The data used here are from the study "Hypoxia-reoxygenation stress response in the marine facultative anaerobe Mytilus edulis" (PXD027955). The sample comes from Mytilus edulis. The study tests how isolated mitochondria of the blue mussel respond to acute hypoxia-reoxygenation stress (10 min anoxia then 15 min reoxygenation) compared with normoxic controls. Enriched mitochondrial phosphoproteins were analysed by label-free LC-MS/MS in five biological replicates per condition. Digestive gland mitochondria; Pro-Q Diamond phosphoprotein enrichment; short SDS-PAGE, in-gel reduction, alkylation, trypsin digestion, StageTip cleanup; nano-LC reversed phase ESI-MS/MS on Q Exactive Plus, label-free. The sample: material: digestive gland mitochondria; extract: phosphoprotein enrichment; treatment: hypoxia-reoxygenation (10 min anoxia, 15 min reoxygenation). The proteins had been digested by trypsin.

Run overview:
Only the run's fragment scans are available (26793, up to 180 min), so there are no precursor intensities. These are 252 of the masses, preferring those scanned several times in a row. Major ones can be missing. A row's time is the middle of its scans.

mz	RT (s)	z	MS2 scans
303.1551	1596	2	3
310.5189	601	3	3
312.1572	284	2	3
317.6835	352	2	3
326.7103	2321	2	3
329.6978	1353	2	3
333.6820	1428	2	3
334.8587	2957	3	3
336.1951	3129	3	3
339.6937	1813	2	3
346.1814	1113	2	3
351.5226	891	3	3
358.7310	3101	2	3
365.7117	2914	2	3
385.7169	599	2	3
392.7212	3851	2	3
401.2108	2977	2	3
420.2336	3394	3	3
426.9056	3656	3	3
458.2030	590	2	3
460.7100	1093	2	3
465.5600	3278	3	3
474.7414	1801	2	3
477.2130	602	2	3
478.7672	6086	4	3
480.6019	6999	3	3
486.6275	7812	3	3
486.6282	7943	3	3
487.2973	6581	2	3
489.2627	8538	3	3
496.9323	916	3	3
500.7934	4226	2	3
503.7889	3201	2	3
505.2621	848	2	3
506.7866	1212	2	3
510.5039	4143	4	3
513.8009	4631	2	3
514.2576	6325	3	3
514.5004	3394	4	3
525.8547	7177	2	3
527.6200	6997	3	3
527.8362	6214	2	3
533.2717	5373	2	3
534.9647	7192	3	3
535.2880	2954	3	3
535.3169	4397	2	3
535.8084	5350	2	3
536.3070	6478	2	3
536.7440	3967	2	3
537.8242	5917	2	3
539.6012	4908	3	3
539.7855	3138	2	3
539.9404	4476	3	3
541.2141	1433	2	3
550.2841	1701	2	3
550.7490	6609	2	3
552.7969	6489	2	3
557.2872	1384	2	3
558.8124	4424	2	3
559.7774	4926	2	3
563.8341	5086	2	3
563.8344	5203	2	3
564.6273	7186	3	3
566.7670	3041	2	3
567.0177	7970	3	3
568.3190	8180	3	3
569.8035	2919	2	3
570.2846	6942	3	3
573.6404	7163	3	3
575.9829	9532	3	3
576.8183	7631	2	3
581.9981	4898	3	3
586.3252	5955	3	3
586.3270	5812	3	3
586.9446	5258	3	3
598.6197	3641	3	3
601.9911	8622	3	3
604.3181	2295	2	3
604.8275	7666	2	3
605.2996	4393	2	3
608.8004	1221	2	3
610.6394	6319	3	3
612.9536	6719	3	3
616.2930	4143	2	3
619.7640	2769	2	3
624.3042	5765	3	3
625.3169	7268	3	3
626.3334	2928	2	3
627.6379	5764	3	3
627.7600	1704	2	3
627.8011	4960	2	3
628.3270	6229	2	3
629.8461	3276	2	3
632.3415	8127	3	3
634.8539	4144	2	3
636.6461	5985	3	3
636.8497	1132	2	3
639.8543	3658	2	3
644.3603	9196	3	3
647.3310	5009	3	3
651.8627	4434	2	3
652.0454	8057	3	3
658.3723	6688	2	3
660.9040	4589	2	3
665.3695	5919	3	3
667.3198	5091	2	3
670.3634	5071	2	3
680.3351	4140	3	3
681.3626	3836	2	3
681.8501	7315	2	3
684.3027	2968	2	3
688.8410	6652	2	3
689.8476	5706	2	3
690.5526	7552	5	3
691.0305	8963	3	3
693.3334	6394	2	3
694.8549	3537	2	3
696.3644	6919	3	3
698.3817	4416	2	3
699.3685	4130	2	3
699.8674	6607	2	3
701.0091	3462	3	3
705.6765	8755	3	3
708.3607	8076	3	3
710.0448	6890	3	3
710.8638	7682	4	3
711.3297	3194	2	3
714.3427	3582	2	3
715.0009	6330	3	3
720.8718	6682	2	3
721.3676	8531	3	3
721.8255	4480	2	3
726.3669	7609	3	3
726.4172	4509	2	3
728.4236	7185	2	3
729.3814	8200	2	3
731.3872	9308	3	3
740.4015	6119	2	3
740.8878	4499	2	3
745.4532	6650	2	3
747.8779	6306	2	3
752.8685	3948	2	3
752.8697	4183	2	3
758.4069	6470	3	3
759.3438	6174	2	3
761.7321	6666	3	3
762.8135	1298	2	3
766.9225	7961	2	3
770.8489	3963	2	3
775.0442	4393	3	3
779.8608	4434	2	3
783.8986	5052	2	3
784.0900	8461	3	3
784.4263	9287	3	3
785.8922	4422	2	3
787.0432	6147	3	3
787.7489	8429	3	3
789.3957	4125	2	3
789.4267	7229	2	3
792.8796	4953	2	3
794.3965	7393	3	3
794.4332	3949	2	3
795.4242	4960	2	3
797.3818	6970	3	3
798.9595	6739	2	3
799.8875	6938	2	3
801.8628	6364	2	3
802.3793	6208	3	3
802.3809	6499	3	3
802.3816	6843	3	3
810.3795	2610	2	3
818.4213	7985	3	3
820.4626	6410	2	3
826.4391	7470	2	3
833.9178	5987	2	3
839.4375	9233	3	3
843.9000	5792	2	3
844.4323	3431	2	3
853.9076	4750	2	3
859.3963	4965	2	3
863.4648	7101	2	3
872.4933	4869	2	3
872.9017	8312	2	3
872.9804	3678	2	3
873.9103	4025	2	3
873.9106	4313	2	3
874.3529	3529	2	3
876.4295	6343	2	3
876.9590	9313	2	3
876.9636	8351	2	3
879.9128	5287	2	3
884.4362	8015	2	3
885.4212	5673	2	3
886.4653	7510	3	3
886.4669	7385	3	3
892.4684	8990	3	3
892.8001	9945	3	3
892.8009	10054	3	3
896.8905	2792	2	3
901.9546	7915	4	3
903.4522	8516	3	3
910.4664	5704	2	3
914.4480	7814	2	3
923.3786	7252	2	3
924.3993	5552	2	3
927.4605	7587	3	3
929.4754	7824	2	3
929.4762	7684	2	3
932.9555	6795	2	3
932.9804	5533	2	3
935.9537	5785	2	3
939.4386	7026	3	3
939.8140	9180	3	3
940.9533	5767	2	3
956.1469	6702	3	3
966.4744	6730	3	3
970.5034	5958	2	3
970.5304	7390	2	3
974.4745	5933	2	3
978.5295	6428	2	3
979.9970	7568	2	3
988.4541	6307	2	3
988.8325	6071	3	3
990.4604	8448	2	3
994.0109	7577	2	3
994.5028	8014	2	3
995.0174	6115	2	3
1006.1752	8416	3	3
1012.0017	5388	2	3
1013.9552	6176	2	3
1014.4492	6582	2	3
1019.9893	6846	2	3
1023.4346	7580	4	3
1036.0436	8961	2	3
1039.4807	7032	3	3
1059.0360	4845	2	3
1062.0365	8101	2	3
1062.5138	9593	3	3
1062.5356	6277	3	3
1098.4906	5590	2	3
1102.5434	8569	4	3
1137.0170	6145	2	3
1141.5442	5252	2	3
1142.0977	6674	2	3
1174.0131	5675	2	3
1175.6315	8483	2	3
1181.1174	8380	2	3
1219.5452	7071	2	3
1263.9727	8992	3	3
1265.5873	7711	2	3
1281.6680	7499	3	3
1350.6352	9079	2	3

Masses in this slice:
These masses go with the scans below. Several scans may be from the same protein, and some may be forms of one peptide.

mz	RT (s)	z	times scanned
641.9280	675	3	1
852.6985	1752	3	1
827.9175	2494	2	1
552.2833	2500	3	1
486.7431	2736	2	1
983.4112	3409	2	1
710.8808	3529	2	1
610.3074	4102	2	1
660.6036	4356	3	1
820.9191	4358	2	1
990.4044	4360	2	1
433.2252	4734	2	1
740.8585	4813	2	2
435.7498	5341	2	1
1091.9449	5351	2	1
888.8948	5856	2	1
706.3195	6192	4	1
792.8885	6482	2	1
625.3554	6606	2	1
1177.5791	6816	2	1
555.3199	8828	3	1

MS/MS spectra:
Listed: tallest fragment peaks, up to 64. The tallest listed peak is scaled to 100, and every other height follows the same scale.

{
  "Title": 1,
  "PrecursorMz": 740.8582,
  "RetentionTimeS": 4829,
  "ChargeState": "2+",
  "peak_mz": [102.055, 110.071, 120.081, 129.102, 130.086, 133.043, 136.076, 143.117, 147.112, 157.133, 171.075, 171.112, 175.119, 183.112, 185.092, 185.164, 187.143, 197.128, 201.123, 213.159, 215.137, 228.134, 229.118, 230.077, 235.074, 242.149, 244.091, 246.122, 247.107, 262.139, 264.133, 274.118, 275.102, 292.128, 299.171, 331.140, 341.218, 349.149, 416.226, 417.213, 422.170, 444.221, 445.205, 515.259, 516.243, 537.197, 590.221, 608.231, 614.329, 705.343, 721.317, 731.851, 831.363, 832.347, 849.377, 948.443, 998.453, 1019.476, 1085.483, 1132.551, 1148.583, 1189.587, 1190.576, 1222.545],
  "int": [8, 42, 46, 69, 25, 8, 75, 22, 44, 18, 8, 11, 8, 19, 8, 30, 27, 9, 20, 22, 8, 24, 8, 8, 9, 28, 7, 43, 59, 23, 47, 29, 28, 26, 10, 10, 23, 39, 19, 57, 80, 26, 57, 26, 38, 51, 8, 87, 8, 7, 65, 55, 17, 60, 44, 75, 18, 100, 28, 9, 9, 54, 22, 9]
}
Top hit: QYGLAVQIADC[+57.0215]DK 0.99
Protein: Uncharacterized protein (MEDL_47722, A0A8S3TN38)
Peak identities:
y1-18 129.102
y1-17 130.086
C(cam) immonium 133.043
Y immonium 136.076
int GL-28 143.117
y1 147.112
int GL 171.112
int VQ 228.134
int QI 242.149
y2 262.139
a2 264.133
b2-18 274.118
b2-17 275.102
b2 292.128
int AVQ 299.171
b3-18 331.140
int VQI 341.218
b3 349.149
y3 422.170
b4-18 444.221
b4-17 445.205
b5-18 515.259
b5-17 516.243
y4 537.197
y5-18 590.221
y5 608.231
b6-18 614.329
y6 721.317
p-18^2 731.851
y7-18 831.363
y7-17 832.347
y7 849.377
y8 948.443
y9 1019.476
y10 1132.551
y11 1189.587

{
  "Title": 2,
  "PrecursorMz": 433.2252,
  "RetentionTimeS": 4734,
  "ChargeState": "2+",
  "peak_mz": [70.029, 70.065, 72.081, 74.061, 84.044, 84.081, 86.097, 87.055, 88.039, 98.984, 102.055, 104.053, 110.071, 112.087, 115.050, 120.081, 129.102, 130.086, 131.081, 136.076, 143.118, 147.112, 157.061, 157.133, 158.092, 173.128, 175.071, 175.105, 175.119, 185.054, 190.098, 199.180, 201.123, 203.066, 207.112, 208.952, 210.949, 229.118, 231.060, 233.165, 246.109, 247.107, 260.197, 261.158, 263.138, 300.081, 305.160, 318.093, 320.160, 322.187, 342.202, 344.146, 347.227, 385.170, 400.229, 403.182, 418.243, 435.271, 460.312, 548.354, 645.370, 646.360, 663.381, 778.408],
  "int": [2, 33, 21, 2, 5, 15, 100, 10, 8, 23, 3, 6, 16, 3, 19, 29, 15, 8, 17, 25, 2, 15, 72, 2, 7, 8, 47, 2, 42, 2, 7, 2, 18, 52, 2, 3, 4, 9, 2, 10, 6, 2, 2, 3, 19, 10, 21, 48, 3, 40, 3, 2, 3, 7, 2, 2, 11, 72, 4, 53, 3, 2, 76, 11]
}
Top hit: SDDLLFR 0.99
Protein: Choline transporter-like protein (MEDL_39731, A0A8S3TC62)
Peak identities:
L/I immonium 86.097
D immonium 88.039
R-17 immonium 112.087
F immonium 120.081
y1-17 158.092
a2 175.071
y1 175.119
b2-18 185.054
int DL-28 201.123
b2 203.066
int DL 229.118
int DD 231.060
int LF-28 233.165
int LF 261.158
b3-18 300.081
y2-17 305.160
b3 318.093
y2 322.187
int DLL 342.202
int DDL 344.146
y3-17 418.243
y3 435.271
y4 548.354
y5-18 645.370
y5-17 646.360
y5 663.381
y6 778.408

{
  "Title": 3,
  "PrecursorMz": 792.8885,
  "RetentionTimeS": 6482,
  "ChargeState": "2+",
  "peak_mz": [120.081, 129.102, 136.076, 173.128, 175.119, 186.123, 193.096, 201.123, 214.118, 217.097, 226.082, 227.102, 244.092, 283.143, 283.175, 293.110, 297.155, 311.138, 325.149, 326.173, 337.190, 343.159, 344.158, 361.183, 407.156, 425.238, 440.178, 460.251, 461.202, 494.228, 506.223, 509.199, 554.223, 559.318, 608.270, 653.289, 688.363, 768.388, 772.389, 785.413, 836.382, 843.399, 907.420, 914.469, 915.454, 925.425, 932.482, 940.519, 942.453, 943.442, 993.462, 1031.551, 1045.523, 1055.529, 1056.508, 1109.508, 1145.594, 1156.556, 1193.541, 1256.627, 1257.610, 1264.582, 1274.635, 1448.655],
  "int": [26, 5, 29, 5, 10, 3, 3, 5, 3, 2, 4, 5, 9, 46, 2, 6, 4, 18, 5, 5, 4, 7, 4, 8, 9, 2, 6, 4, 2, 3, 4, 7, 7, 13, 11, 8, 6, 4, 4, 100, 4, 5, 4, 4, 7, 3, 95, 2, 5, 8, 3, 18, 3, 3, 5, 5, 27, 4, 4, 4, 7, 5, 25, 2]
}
Top hit: FYENVFPEVVGER 0.99
Protein: Uncharacterized protein (MEDL_47722, A0A8S3TN38)
Peak identities:
F immonium 120.081
Y immonium 136.076
y1 175.119
int NV-28 186.123
int NV 214.118
int EN-18 226.082
int PE 227.102
int EN 244.092
a2 283.143
int YE 293.110
b2 311.138
int ENV-18 325.149
int ENV 343.159
y3-17 344.158
y3 361.183
int YEN 407.156
int PEVV 425.238
b3 440.178
y4 460.251
int YENV 506.223
b4 554.223
y5 559.318
b5 653.289
y6 688.363
y7-17 768.388
y7 785.413
y8-18 914.469
y8-17 915.454
y8 932.482
y9 1031.551
y10 1145.594
y11-18 1256.627
y11-17 1257.610
b11-17 1264.582
y11 1274.635

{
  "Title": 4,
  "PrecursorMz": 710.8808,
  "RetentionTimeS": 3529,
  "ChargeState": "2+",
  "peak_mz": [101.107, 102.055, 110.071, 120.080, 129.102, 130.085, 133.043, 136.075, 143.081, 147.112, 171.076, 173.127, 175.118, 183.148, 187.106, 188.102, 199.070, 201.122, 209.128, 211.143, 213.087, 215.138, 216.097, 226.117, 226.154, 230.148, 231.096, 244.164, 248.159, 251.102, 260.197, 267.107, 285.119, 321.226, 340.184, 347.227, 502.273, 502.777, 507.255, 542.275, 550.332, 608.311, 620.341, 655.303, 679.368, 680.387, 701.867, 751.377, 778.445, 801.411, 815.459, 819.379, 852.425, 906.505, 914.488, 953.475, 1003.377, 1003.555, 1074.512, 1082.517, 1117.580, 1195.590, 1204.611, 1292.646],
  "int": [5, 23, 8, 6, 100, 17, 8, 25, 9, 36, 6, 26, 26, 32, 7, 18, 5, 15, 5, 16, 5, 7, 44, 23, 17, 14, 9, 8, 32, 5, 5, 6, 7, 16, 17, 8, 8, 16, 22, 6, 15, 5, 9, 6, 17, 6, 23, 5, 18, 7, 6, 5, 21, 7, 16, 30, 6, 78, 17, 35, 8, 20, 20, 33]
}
Top hit: KPLETTMLC[+57.0215]VTK 0.99
Protein: Choline transporter-like protein (MEDL_39731, A0A8S3TC62)
Peak identities:
a1 101.107
E immonium 102.055
y1-18 129.102
y1-17 130.085
C(cam) immonium 133.043
y1 147.112
b2-17 209.128
b2 226.154
y2-18 230.148
y2 248.159
b3-18 321.226
int PLE 340.184
y3 347.227
y4 507.255
int PLETT 542.275
y5 620.341
p-18^2 701.867
y6 751.377
b7 801.411
y7 852.425
b8 914.488
y8 953.475
b9 1074.512
y9 1082.517
y10 1195.590
y11 1292.646
Likely interfering peptide: NTSNPQVEYIVR [z=2] - y1 175.118, b2 216.097, y4 550.332, y5 679.368, y6 778.445, y8 1003.555

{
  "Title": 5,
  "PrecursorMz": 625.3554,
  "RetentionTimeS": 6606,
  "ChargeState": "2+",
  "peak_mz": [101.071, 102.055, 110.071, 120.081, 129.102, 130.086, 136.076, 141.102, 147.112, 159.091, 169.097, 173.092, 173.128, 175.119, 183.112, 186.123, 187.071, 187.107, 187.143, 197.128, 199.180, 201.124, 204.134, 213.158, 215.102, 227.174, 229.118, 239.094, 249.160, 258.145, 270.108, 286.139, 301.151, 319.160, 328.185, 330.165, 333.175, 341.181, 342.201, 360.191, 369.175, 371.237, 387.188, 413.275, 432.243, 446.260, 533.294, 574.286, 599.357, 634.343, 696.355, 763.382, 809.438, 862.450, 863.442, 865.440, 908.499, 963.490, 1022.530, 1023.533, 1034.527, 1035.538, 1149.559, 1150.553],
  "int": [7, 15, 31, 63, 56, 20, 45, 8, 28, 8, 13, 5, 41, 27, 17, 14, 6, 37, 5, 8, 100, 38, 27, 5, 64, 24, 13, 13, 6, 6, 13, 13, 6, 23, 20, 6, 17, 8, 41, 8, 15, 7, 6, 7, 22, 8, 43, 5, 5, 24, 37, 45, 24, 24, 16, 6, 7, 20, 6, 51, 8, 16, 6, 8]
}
Top hit: LIDVIYTLDGK 0.99
Protein: UFL1 (MEDL_50598, A0A8S3UB82)
Peak identities:
y1-18 129.102
y1-17 130.086
Y immonium 136.076
y1 147.112
y2-18 186.123
y2-17 187.107
a2 199.180
int ID-28 201.124
y2 204.134
int VI 213.158
b2 227.174
int ID 229.118
y5-18^2 258.145
y3-18 301.151
y3 319.160
int IDV 328.185
int TLD 330.165
b3 342.201
y4 432.243
y5 533.294
y6 696.355
y7 809.438
y8 908.499
y9 1023.533
Likely interfering peptide: VDATVETSLGEK [z=2] - b2 215.102, b3 286.139, y3 333.175, b4 387.188, y4 446.260, y6 634.343, y7 763.382, y8 862.450, y10 1034.527, y11 1149.559

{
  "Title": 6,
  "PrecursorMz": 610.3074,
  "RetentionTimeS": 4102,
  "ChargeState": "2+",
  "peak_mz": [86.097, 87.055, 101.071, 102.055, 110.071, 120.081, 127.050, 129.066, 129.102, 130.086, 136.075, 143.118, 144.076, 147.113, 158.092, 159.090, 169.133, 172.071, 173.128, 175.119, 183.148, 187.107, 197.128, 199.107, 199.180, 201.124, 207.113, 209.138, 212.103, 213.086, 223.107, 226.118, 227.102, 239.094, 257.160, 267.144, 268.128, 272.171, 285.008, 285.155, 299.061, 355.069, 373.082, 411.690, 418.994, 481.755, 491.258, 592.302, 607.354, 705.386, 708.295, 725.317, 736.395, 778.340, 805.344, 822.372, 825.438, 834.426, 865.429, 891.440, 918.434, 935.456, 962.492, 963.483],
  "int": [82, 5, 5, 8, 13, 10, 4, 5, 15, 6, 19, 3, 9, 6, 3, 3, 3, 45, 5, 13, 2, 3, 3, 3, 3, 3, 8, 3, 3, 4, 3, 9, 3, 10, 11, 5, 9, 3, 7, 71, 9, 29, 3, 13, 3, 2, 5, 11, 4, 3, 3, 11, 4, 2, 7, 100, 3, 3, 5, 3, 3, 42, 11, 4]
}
Top hit: NGILPDGTYNR 0.99
Protein: Chitin-binding type-2 domain-containing protein (MEDL_28672, A0A8S3S2R3)
Peak identities:
L/I immonium 86.097
a1 87.055
Y immonium 136.075
a2 144.076
y1-17 158.092
b2 172.071
y1 175.119
int PD 213.086
a3 257.160
b3-18 267.144
b3-17 268.128
b3 285.155
y7^2 411.690
b6-18 592.302
y6-17 708.295
y6 725.317
y7-17 805.344
y7 822.372
y8-17 918.434
y8 935.456

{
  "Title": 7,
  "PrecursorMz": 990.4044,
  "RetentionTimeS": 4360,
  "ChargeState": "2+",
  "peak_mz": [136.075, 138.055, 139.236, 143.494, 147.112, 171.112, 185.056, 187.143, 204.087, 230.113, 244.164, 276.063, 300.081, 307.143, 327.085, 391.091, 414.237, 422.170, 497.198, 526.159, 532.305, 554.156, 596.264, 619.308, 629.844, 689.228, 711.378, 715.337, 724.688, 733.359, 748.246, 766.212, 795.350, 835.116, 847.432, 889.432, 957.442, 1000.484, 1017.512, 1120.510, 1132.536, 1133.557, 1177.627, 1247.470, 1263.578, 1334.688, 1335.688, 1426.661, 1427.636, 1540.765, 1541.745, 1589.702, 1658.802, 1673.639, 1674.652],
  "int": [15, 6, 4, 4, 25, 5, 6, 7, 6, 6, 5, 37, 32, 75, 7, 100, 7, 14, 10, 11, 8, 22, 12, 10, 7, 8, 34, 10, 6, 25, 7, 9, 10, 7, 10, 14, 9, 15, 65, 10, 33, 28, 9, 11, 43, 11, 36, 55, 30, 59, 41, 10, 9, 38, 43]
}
Top hit: DC[+57.0215]DYYMDQRPTIDC[+57.0215]K 0.99
Protein: Uncharacterized protein (MEDL_47722, A0A8S3TN38)
Peak identities:
Y immonium 136.075
y1 147.112
b2 276.063
y2 307.143
b3 391.091
y3 422.170
a4 526.159
b4 554.156
y6-18 715.337
y6 733.359
y12^2 795.350
y8-17 1000.484
y8 1017.512
y9 1132.536
y10 1263.578
y11 1426.661
y12 1589.702
b13 1673.639
b13 M+1 1674.652

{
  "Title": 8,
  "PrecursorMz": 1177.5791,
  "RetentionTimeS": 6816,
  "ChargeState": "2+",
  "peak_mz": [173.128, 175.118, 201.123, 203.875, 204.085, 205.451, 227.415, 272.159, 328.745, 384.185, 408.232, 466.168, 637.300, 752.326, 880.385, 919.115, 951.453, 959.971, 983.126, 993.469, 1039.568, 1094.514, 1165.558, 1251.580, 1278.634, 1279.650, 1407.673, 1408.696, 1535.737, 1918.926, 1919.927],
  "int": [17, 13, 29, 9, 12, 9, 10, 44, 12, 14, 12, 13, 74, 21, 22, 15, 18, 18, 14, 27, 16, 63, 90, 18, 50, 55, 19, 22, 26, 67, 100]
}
Top hit: no reliable match
Seems to contain ions of: TVAYPSAQQELATLQDYANNR [z=2] - y1 175.118, b2 201.123, b3 272.159, y5 637.300, y7 880.385, y8 993.469, y10 1165.558, y13 1535.737, y17 1918.926

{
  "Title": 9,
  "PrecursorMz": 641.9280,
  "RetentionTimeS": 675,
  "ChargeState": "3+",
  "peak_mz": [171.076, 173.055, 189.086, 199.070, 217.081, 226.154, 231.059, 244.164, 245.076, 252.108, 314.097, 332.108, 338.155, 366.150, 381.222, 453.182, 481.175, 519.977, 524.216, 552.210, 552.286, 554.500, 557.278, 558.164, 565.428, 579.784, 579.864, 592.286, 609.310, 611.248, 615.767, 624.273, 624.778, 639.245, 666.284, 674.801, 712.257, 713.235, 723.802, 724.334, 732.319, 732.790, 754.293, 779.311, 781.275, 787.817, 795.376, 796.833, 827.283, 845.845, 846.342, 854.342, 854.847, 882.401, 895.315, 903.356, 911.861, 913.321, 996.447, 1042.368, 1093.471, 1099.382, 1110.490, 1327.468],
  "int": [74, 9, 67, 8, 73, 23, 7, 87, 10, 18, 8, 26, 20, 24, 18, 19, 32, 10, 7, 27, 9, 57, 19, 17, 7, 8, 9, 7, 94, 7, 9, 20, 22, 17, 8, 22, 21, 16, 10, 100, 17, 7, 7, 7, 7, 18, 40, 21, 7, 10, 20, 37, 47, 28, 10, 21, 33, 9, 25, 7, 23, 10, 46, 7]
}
Top hit: TDDEDTHNNSADGGNHPK 0.99
Protein: Chitin-binding type-2 domain-containing protein (MEDL_28672, A0A8S3S2R3)
Peak identities:
int DG 173.055
a2 189.086
b2-18 199.070
b2 217.081
y2-18 226.154
int DD 231.059
y2 244.164
int DE 245.076
int HN 252.108
b3-18 314.097
b3 332.108
int HNN 366.150
y3 381.222
int HNNS 453.182
y5 552.286
b5-18 558.164
y6-17 592.286
y6 609.310
y12-17^2 615.767
y12^2 624.273
y12^2 M+1 624.778
y13-17^2 666.284
y13^2 674.801
y14-17^2 723.802
y7 724.334
y14^2 732.319
y8 795.376
y15^2 796.833
y16-17^2 845.845
y16-17^2 M+1 846.342
y16^2 854.342
y16^2 M+1 854.847
y9 882.401
y17-17^2 903.356
y17^2 911.861
y10 996.447
b9 1042.368
y11-17 1093.471
y11 1110.490

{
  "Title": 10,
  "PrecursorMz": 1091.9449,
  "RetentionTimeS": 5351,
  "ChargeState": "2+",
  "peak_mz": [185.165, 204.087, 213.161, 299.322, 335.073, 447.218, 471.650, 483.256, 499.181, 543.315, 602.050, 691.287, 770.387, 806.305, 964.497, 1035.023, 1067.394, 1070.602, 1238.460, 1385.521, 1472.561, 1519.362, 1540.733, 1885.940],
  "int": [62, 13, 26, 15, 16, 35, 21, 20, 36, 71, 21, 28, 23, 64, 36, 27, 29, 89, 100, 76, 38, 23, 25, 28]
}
Top hit: LVYGYDSFGNTC[+57.0215]DEDNADK 0.90
Protein: Choline transporter-like protein (MEDL_39731, A0A8S3TC62)
Peak identities:
a2 185.165
b2 213.161
y4 447.218
int YGYD 499.181
y6 691.287
y7 806.305
y9 1067.394
y11 1238.460
y12 1385.521
y13 1472.561

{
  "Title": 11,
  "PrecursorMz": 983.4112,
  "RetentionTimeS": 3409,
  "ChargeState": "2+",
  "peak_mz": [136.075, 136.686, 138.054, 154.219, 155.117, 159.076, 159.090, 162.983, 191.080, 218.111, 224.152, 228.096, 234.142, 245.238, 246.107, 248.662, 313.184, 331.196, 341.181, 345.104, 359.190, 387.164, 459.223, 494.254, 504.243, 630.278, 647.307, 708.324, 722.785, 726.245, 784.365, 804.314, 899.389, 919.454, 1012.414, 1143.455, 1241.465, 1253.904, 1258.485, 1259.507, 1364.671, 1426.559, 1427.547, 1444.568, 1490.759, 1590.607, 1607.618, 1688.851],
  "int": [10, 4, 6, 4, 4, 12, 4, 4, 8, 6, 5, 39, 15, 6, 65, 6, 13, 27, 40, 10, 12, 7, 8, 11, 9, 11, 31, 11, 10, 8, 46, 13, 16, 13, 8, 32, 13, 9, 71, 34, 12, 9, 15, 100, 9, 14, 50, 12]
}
Top hit: TGSIYWDDEDHNNANSK 0.99
Protein: Chitin-binding type-2 domain-containing protein (MEDL_28672, A0A8S3S2R3)
Peak identities:
Y immonium 136.075
b2 159.076
W immonium 159.090
a3 218.111
b3-18 228.096
y2 234.142
b3 246.107
a4 331.196
b4-18 341.181
b4 359.190
b5-18 504.243
y6-17 630.278
y6 647.307
b6 708.324
y12^2 722.785
y7 784.365
y13^2 804.314
y8 899.389
y10 1143.455
y11-17 1241.465
y11 1258.485
y12-18 1426.559
y12-17 1427.547
y12 1444.568
y13-17 1590.607
y13 1607.618

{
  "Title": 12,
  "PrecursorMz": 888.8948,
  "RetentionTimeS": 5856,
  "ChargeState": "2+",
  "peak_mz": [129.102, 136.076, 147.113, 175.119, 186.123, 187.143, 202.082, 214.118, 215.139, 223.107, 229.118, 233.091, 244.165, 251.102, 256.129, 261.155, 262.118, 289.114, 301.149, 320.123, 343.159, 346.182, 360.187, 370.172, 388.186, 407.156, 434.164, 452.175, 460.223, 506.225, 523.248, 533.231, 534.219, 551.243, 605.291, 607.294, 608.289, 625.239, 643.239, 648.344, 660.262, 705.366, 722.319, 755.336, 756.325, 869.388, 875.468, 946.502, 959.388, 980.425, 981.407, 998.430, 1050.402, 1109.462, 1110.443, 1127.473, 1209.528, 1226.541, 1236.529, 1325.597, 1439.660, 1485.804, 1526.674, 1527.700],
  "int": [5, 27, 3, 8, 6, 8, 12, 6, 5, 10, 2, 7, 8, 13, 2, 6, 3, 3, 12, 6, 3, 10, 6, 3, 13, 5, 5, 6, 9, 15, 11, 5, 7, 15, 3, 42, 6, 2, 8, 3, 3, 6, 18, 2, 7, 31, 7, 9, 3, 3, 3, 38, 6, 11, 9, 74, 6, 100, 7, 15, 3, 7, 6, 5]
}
Top hit: no confident match

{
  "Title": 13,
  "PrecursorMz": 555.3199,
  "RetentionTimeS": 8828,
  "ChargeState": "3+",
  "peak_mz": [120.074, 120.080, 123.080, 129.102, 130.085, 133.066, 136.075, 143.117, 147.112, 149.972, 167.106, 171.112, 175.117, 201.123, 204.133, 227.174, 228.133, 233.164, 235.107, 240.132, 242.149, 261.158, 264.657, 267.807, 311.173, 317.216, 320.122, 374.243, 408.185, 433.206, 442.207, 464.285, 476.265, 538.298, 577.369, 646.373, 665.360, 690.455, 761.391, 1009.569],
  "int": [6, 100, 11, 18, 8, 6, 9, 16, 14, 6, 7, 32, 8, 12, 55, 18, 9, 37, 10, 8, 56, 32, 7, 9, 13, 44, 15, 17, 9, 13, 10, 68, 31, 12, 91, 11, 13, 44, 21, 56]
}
Top hit: VAAINSVGDFILFLGK 0.99
Protein: Choline transporter-like protein (MEDL_39731, A0A8S3TC62)
Peak identities:
F immonium 120.080
y1-18 129.102
y1-17 130.085
a2 143.117
y1 147.112
b2 171.112
y2 204.133
int IL 227.174
int IN 228.133
int FI-28 233.164
b3 242.149
int FI 261.158
y3 317.216
int GDF 320.122
int FIL 374.243
int GDFI 433.206
y4 464.285
b6-18 538.298
y5 577.369
y6 690.455
y9 1009.569

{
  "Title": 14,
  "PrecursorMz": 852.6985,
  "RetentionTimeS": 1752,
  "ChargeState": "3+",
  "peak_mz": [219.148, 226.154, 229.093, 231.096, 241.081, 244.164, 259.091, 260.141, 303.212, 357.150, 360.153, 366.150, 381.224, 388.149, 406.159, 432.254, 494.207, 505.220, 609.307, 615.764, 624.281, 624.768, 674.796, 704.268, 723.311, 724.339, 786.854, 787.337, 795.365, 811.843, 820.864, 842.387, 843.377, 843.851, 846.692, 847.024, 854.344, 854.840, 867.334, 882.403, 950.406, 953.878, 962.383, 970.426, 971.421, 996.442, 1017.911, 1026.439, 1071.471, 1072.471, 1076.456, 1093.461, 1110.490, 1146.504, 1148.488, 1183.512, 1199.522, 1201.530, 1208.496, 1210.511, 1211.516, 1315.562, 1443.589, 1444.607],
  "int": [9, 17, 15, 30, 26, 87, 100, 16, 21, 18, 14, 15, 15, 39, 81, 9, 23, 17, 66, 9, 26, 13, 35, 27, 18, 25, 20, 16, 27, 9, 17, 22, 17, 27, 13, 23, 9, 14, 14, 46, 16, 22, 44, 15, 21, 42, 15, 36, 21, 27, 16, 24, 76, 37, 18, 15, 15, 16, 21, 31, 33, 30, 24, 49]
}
Against scan 9, the neutral mass is about 632.31 Da heavier. Recurring here: that scan's y7, y8, y9, y10, y11, y12^2, y13^2 and y16^2.
Top hit: EEFVKTDDEDTHNNSADGGNHPK 0.99
Protein: Chitin-binding type-2 domain-containing protein (MEDL_28672, A0A8S3S2R3)
Peak identities:
y2-18 226.154
int NN 229.093
a2 231.096
b2-18 241.081
y2 244.164
b2 259.091
int HNN 366.150
y3 381.224
b3-18 388.149
b3 406.159
b4 505.220
y6 609.307
y12-17^2 615.764
y12^2 624.281
y13^2 674.796
y14-18^2 723.311
y7 724.339
y8 795.365
p-18^3 846.692
p-17^3 847.024
y16^2 854.344
y16^2 M+1 854.840
y9 882.403
y18-17^2 953.878
y18^2 962.383
y10 996.442
y19-17^2 1017.911
y19^2 1026.439
b9-17 1076.456
b9 1093.461
y11 1110.490
b10 1208.496

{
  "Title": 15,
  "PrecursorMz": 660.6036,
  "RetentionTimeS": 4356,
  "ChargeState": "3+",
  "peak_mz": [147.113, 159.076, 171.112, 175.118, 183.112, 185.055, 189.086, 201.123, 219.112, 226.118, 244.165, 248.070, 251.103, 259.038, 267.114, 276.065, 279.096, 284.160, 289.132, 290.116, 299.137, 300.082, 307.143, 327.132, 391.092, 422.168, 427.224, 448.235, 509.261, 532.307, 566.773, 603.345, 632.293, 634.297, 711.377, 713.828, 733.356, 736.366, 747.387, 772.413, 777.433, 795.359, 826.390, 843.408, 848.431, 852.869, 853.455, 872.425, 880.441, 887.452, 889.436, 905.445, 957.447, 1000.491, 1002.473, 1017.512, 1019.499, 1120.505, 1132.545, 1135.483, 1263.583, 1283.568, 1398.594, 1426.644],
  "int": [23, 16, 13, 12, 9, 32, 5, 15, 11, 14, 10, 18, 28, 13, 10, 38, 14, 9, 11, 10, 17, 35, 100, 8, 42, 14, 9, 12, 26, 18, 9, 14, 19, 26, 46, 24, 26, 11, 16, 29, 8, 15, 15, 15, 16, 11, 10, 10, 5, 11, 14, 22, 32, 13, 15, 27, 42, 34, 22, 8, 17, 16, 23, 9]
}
The same neutral mass as scan 7, in a different charge state and at about the same time. Recurring here: that scan's y2, y3, y6, y8, y9, y10, y11 and y12^2.
Top hit: DC[+57.0215]DYYMDQRPTIDC[+57.0215]K 0.99
Protein: Uncharacterized protein (MEDL_47722, A0A8S3TN38)
Peak identities:
y1 147.113
a2 248.070
b2 276.065
y2-18 289.132
y2-17 290.116
y2 307.143
b3 391.092
y3 422.168
y8^2 509.261
y9^2 566.773
y10^2 632.293
y11^2 713.828
y6 733.356
y12^2 795.359
y13^2 852.869
y7-17 872.425
y8-17 1000.491
y8 1017.512
y9 1132.545
y10 1263.583
y11 1426.644
Likely interfering peptide: TSLNGTLADC[+57.0215]IR [z=2] - y1 175.118, b2 189.086, y3 448.235, y5 634.297, y7 848.431, y8 905.445, y9 1019.499

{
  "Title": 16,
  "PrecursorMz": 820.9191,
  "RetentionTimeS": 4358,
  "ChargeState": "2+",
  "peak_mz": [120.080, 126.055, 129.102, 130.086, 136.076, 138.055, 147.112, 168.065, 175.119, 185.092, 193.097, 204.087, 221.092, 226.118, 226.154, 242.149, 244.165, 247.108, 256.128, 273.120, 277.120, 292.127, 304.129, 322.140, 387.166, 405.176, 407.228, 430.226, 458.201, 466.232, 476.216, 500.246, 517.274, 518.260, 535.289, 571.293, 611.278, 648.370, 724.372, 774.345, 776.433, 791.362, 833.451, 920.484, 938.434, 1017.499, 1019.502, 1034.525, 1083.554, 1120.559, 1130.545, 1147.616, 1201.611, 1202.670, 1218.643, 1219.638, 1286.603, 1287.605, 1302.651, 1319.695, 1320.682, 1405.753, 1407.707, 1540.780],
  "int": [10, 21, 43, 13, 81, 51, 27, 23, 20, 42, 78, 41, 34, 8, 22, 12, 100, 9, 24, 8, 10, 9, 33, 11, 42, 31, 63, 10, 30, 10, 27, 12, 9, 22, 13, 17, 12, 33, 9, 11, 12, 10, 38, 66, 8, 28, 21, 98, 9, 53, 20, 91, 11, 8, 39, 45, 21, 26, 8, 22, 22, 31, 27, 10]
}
Top hit: GYTTALNSGQLQYPK 0.99
Protein: Uncharacterized protein (MEDL_47722, A0A8S3TN38)
Peak identities:
y1-18 129.102
y1-17 130.086
Y immonium 136.076
y1 147.112
a2 193.097
b2 221.092
y2-18 226.154
int QL 242.149
y2 244.165
int SGQ 273.120
int QY 292.127
b3-18 304.129
b3 322.140
b4-18 405.176
y3 407.228
b5-18 476.216
y4-18 517.274
y4-17 518.260
y4 535.289
y5 648.370
y6 776.433
b8-17 791.362
y7 833.451
y8 920.484
y9-17 1017.499
y9 1034.525
y10 1147.616
y11-17 1201.611
y11 1218.643
y11 M+1 1219.638
y12 1319.695

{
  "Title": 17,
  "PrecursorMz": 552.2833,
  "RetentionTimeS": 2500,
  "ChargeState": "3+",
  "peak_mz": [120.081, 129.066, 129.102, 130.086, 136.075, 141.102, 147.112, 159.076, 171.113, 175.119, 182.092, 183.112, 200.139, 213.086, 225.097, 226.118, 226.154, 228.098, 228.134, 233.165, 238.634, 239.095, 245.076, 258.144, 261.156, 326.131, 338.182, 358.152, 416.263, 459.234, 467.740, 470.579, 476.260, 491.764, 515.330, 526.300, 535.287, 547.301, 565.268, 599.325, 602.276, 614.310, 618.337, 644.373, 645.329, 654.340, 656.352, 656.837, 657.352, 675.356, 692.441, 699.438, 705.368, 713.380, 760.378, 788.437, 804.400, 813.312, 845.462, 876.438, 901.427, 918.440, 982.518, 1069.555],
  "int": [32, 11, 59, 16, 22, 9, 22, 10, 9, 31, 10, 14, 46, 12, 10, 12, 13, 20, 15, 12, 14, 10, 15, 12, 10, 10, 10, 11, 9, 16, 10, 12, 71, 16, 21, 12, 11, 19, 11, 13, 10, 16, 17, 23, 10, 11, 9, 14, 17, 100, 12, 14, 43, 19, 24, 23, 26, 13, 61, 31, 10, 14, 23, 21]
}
Top hit: GSTPDKSHGLGAAPFGR 0.99
Protein: Uncharacterized protein (MEDL_47722, A0A8S3TN38)
Peak identities:
F immonium 120.081
int GA 129.066
int GL 171.113
y1 175.119
int PD 213.086
int SH 225.097
b3-18 228.098
int GLG 228.134
y4^2 238.634
y7^2 338.182
y4-17 459.234
y14^3 470.579
y4 476.260
y10^2 491.764
y5 547.301
int PDKSH 565.268
y12^2 599.325
y6 618.337
y13^2 656.837
y7 675.356
y14^2 705.368
y8 788.437
y9 845.462
y10 982.518
y11 1069.555

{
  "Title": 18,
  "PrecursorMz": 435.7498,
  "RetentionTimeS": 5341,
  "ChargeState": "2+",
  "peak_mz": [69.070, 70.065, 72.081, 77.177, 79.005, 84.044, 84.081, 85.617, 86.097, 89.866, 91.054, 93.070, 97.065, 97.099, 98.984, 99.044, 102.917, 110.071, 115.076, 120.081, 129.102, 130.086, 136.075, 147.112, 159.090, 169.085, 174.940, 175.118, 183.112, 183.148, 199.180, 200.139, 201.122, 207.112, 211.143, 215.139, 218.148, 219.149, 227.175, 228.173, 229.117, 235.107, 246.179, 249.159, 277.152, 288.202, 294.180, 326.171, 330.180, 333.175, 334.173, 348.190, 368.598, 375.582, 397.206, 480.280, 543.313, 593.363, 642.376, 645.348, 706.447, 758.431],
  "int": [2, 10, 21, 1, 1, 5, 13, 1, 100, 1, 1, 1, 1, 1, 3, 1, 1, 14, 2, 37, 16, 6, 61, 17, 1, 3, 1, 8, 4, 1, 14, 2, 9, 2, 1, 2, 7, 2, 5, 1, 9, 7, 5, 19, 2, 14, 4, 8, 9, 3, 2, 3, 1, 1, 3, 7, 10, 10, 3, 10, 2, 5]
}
Top hit: DLPADIVK 0.55
Protein: Uncharacterized protein (MEDL_55276, A0A8S3UBE9), if the peptide is right
Peak identities:
P immonium 70.065
V immonium 72.081
K-17 immonium 84.081
L/I immonium 86.097
y1-18 129.102
y1-17 130.086
y1 147.112
a2 201.122
b2 229.117
y2 246.179
b3 326.171
b4 397.206
y6 642.376

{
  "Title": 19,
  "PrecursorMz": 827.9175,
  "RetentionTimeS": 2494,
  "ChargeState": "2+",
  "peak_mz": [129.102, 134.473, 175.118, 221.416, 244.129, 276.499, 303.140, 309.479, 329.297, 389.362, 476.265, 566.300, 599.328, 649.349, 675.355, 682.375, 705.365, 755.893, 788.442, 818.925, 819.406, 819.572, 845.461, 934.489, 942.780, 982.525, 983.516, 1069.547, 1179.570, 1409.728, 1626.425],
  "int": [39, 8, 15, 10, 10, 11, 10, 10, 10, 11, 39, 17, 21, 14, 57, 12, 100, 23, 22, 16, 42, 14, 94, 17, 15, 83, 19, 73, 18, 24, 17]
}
Same neutral mass as scan 17, at another charge and at about the same time. The peaks in common include scan 17's y4, y7, y8, y9, y10, y11, y12^2 and y14^2.
Top hit: GSTPDKSHGLGAAPFGR 0.99
Protein: Uncharacterized protein (MEDL_47722, A0A8S3TN38)
Peak identities:
y1 175.118
int DK 244.129
y4 476.265
y12^2 599.328
y7 675.355
y14^2 705.365
y15^2 755.893
y8 788.442
p-18^2 818.925
p-17^2 819.406
y9 845.461
y10 982.525
y11 1069.547
b13 1179.570
y14 1409.728

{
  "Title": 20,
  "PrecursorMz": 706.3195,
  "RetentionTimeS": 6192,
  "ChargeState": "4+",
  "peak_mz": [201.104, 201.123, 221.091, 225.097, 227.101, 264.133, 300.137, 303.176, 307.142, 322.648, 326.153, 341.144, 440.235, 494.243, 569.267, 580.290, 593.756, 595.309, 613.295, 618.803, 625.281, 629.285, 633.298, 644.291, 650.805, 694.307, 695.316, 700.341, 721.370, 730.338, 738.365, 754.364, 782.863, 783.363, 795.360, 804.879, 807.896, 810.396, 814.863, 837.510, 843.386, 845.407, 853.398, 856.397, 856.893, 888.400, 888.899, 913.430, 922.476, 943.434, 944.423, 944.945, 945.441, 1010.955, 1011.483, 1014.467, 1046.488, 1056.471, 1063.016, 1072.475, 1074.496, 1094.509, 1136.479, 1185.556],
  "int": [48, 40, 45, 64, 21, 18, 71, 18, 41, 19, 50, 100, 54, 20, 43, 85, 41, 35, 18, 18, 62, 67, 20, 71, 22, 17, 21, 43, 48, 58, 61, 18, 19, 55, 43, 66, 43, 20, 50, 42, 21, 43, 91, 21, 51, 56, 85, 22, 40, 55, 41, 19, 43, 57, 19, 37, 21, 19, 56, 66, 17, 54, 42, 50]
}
Top hit: GYSPPMPAMIFGQGHIETFDGM[+15.9949]HQR via the M+2 peak 0.90
Protein: Uncharacterized protein (MEDL_47722, A0A8S3TN38)
Peak identities:
b2 221.091
int MPA 300.137
y2 303.176
y5^2 322.648
int PPM 326.153
y3 440.235
int PPMPA 494.243
y5-64 580.290
y10^2 625.281
y5 644.291
y6-64 695.316
y14-64^2 782.863
y14-64^2 M+1 783.363
y14^2 814.863
y15-64^2 856.397
y15-64^2 M+1 856.893
y15^2 888.400
y15^2 M+1 888.899
y8-64 943.434
y16^2 944.945
y16^2 M+1 945.441
y9-64 1072.475
y19^2 1094.509
y9 1136.479
y10-64 1185.556

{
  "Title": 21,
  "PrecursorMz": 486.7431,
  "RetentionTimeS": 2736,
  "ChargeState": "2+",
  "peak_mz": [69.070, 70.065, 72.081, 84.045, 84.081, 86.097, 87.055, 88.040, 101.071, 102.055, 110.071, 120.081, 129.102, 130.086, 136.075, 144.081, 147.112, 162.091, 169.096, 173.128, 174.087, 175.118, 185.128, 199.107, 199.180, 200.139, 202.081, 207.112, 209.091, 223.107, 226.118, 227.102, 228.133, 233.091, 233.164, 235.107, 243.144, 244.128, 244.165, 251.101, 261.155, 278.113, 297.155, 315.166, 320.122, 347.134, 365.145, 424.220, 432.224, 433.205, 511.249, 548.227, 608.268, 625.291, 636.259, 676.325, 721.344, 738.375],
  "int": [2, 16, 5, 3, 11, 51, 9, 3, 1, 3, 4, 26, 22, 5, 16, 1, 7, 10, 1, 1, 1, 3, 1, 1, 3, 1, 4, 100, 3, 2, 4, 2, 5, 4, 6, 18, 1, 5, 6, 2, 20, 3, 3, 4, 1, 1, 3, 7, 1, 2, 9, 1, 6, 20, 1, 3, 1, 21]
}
Top hit: SFINSYNK 0.99
Protein: Choline transporter-like protein (MEDL_39731, A0A8S3TC62)
Peak identities:
K-17 immonium 84.081
L/I immonium 86.097
N immonium 87.055
F immonium 120.081
y1-18 129.102
y1-17 130.086
Y immonium 136.075
y1 147.112
int NS-28 174.087
int IN-28 200.139
int NS 202.081
a2 207.112
int SY-28 223.107
int IN 228.133
int SY-18 233.091
b2 235.107
y2-18 243.144
y2-17 244.128
int SY 251.101
y2 261.155
int YN 278.113
int INS-18 297.155
int INS 315.166
int NSY-18 347.134
int NSY 365.145
y3 424.220
y4 511.249
y5-17 608.268
y5 625.291
y6-17 721.344
y6 738.375

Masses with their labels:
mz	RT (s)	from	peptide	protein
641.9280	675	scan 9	TDDEDTHNNSADGGNHPK	Chitin-binding type-2 domain-containing protein (A0A8S3S2R3)
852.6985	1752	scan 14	EEFVKTDDEDTHNNSADGGNHPK	Chitin-binding type-2 domain-containing protein (A0A8S3S2R3)
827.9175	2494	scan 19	GSTPDKSHGLGAAPFGR	Uncharacterized protein (A0A8S3TN38)
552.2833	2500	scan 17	GSTPDKSHGLGAAPFGR	Uncharacterized protein (A0A8S3TN38)
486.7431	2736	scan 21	SFINSYNK	Choline transporter-like protein (A0A8S3TC62)
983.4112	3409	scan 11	TGSIYWDDEDHNNANSK	Chitin-binding type-2 domain-containing protein (A0A8S3S2R3)
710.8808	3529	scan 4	KPLETTMLC[+57.0215]VTK	Choline transporter-like protein (A0A8S3TC62)
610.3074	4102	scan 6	NGILPDGTYNR	Chitin-binding type-2 domain-containing protein (A0A8S3S2R3)
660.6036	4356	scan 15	DC[+57.0215]DYYMDQRPTIDC[+57.0215]K	Uncharacterized protein (A0A8S3TN38)
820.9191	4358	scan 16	GYTTALNSGQLQYPK	Uncharacterized protein (A0A8S3TN38)
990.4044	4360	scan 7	DC[+57.0215]DYYMDQRPTIDC[+57.0215]K	Uncharacterized protein (A0A8S3TN38)
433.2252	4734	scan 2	SDDLLFR	Choline transporter-like protein (A0A8S3TC62)
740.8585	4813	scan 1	QYGLAVQIADC[+57.0215]DK	Uncharacterized protein (A0A8S3TN38)
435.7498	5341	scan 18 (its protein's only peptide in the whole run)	DLPADIVK (uncertain)	Uncharacterized protein (A0A8S3UBE9), if the peptide is right (rests on one peptide)
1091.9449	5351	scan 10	LVYGYDSFGNTC[+57.0215]DEDNADK	Choline transporter-like protein (A0A8S3TC62)
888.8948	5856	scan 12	unassigned	-
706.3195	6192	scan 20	GYSPPMPAMIFGQGHIETFDGM[+15.9949]HQR via the M+2 peak	Uncharacterized protein (A0A8S3TN38)
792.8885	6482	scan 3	FYENVFPEVVGER	Uncharacterized protein (A0A8S3TN38)
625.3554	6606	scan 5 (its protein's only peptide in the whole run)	LIDVIYTLDGK	UFL1 (A0A8S3UB82) (rests on one peptide)
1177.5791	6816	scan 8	unassigned	-
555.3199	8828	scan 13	VAAINSVGDFILFLGK	Choline transporter-like protein (A0A8S3TC62)

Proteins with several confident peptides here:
- Scans 1, 3, 7, 15, 16, 17, 19 and 20: 6 peptides of Uncharacterized protein (MEDL_47722, A0A8S3TN38). These scans cover residues 217-231, 516-532, 560-599, 625-637 and 720-732 of its 1950 residues.
- Scans 2, 4, 10, 13 and 21: 5 peptides of Choline transporter-like protein (MEDL_39731, A0A8S3TC62). These scans cover residues 61-79, 104-115, 166-172, 525-540 and 620-627 of its 654 residues.
- Scans 6, 9, 11 and 14: 4 peptides of Chitin-binding type-2 domain-containing protein (MEDL_28672, A0A8S3S2R3). These scans cover residues 119-129, 175-197 and 350-366 of its 459 residues.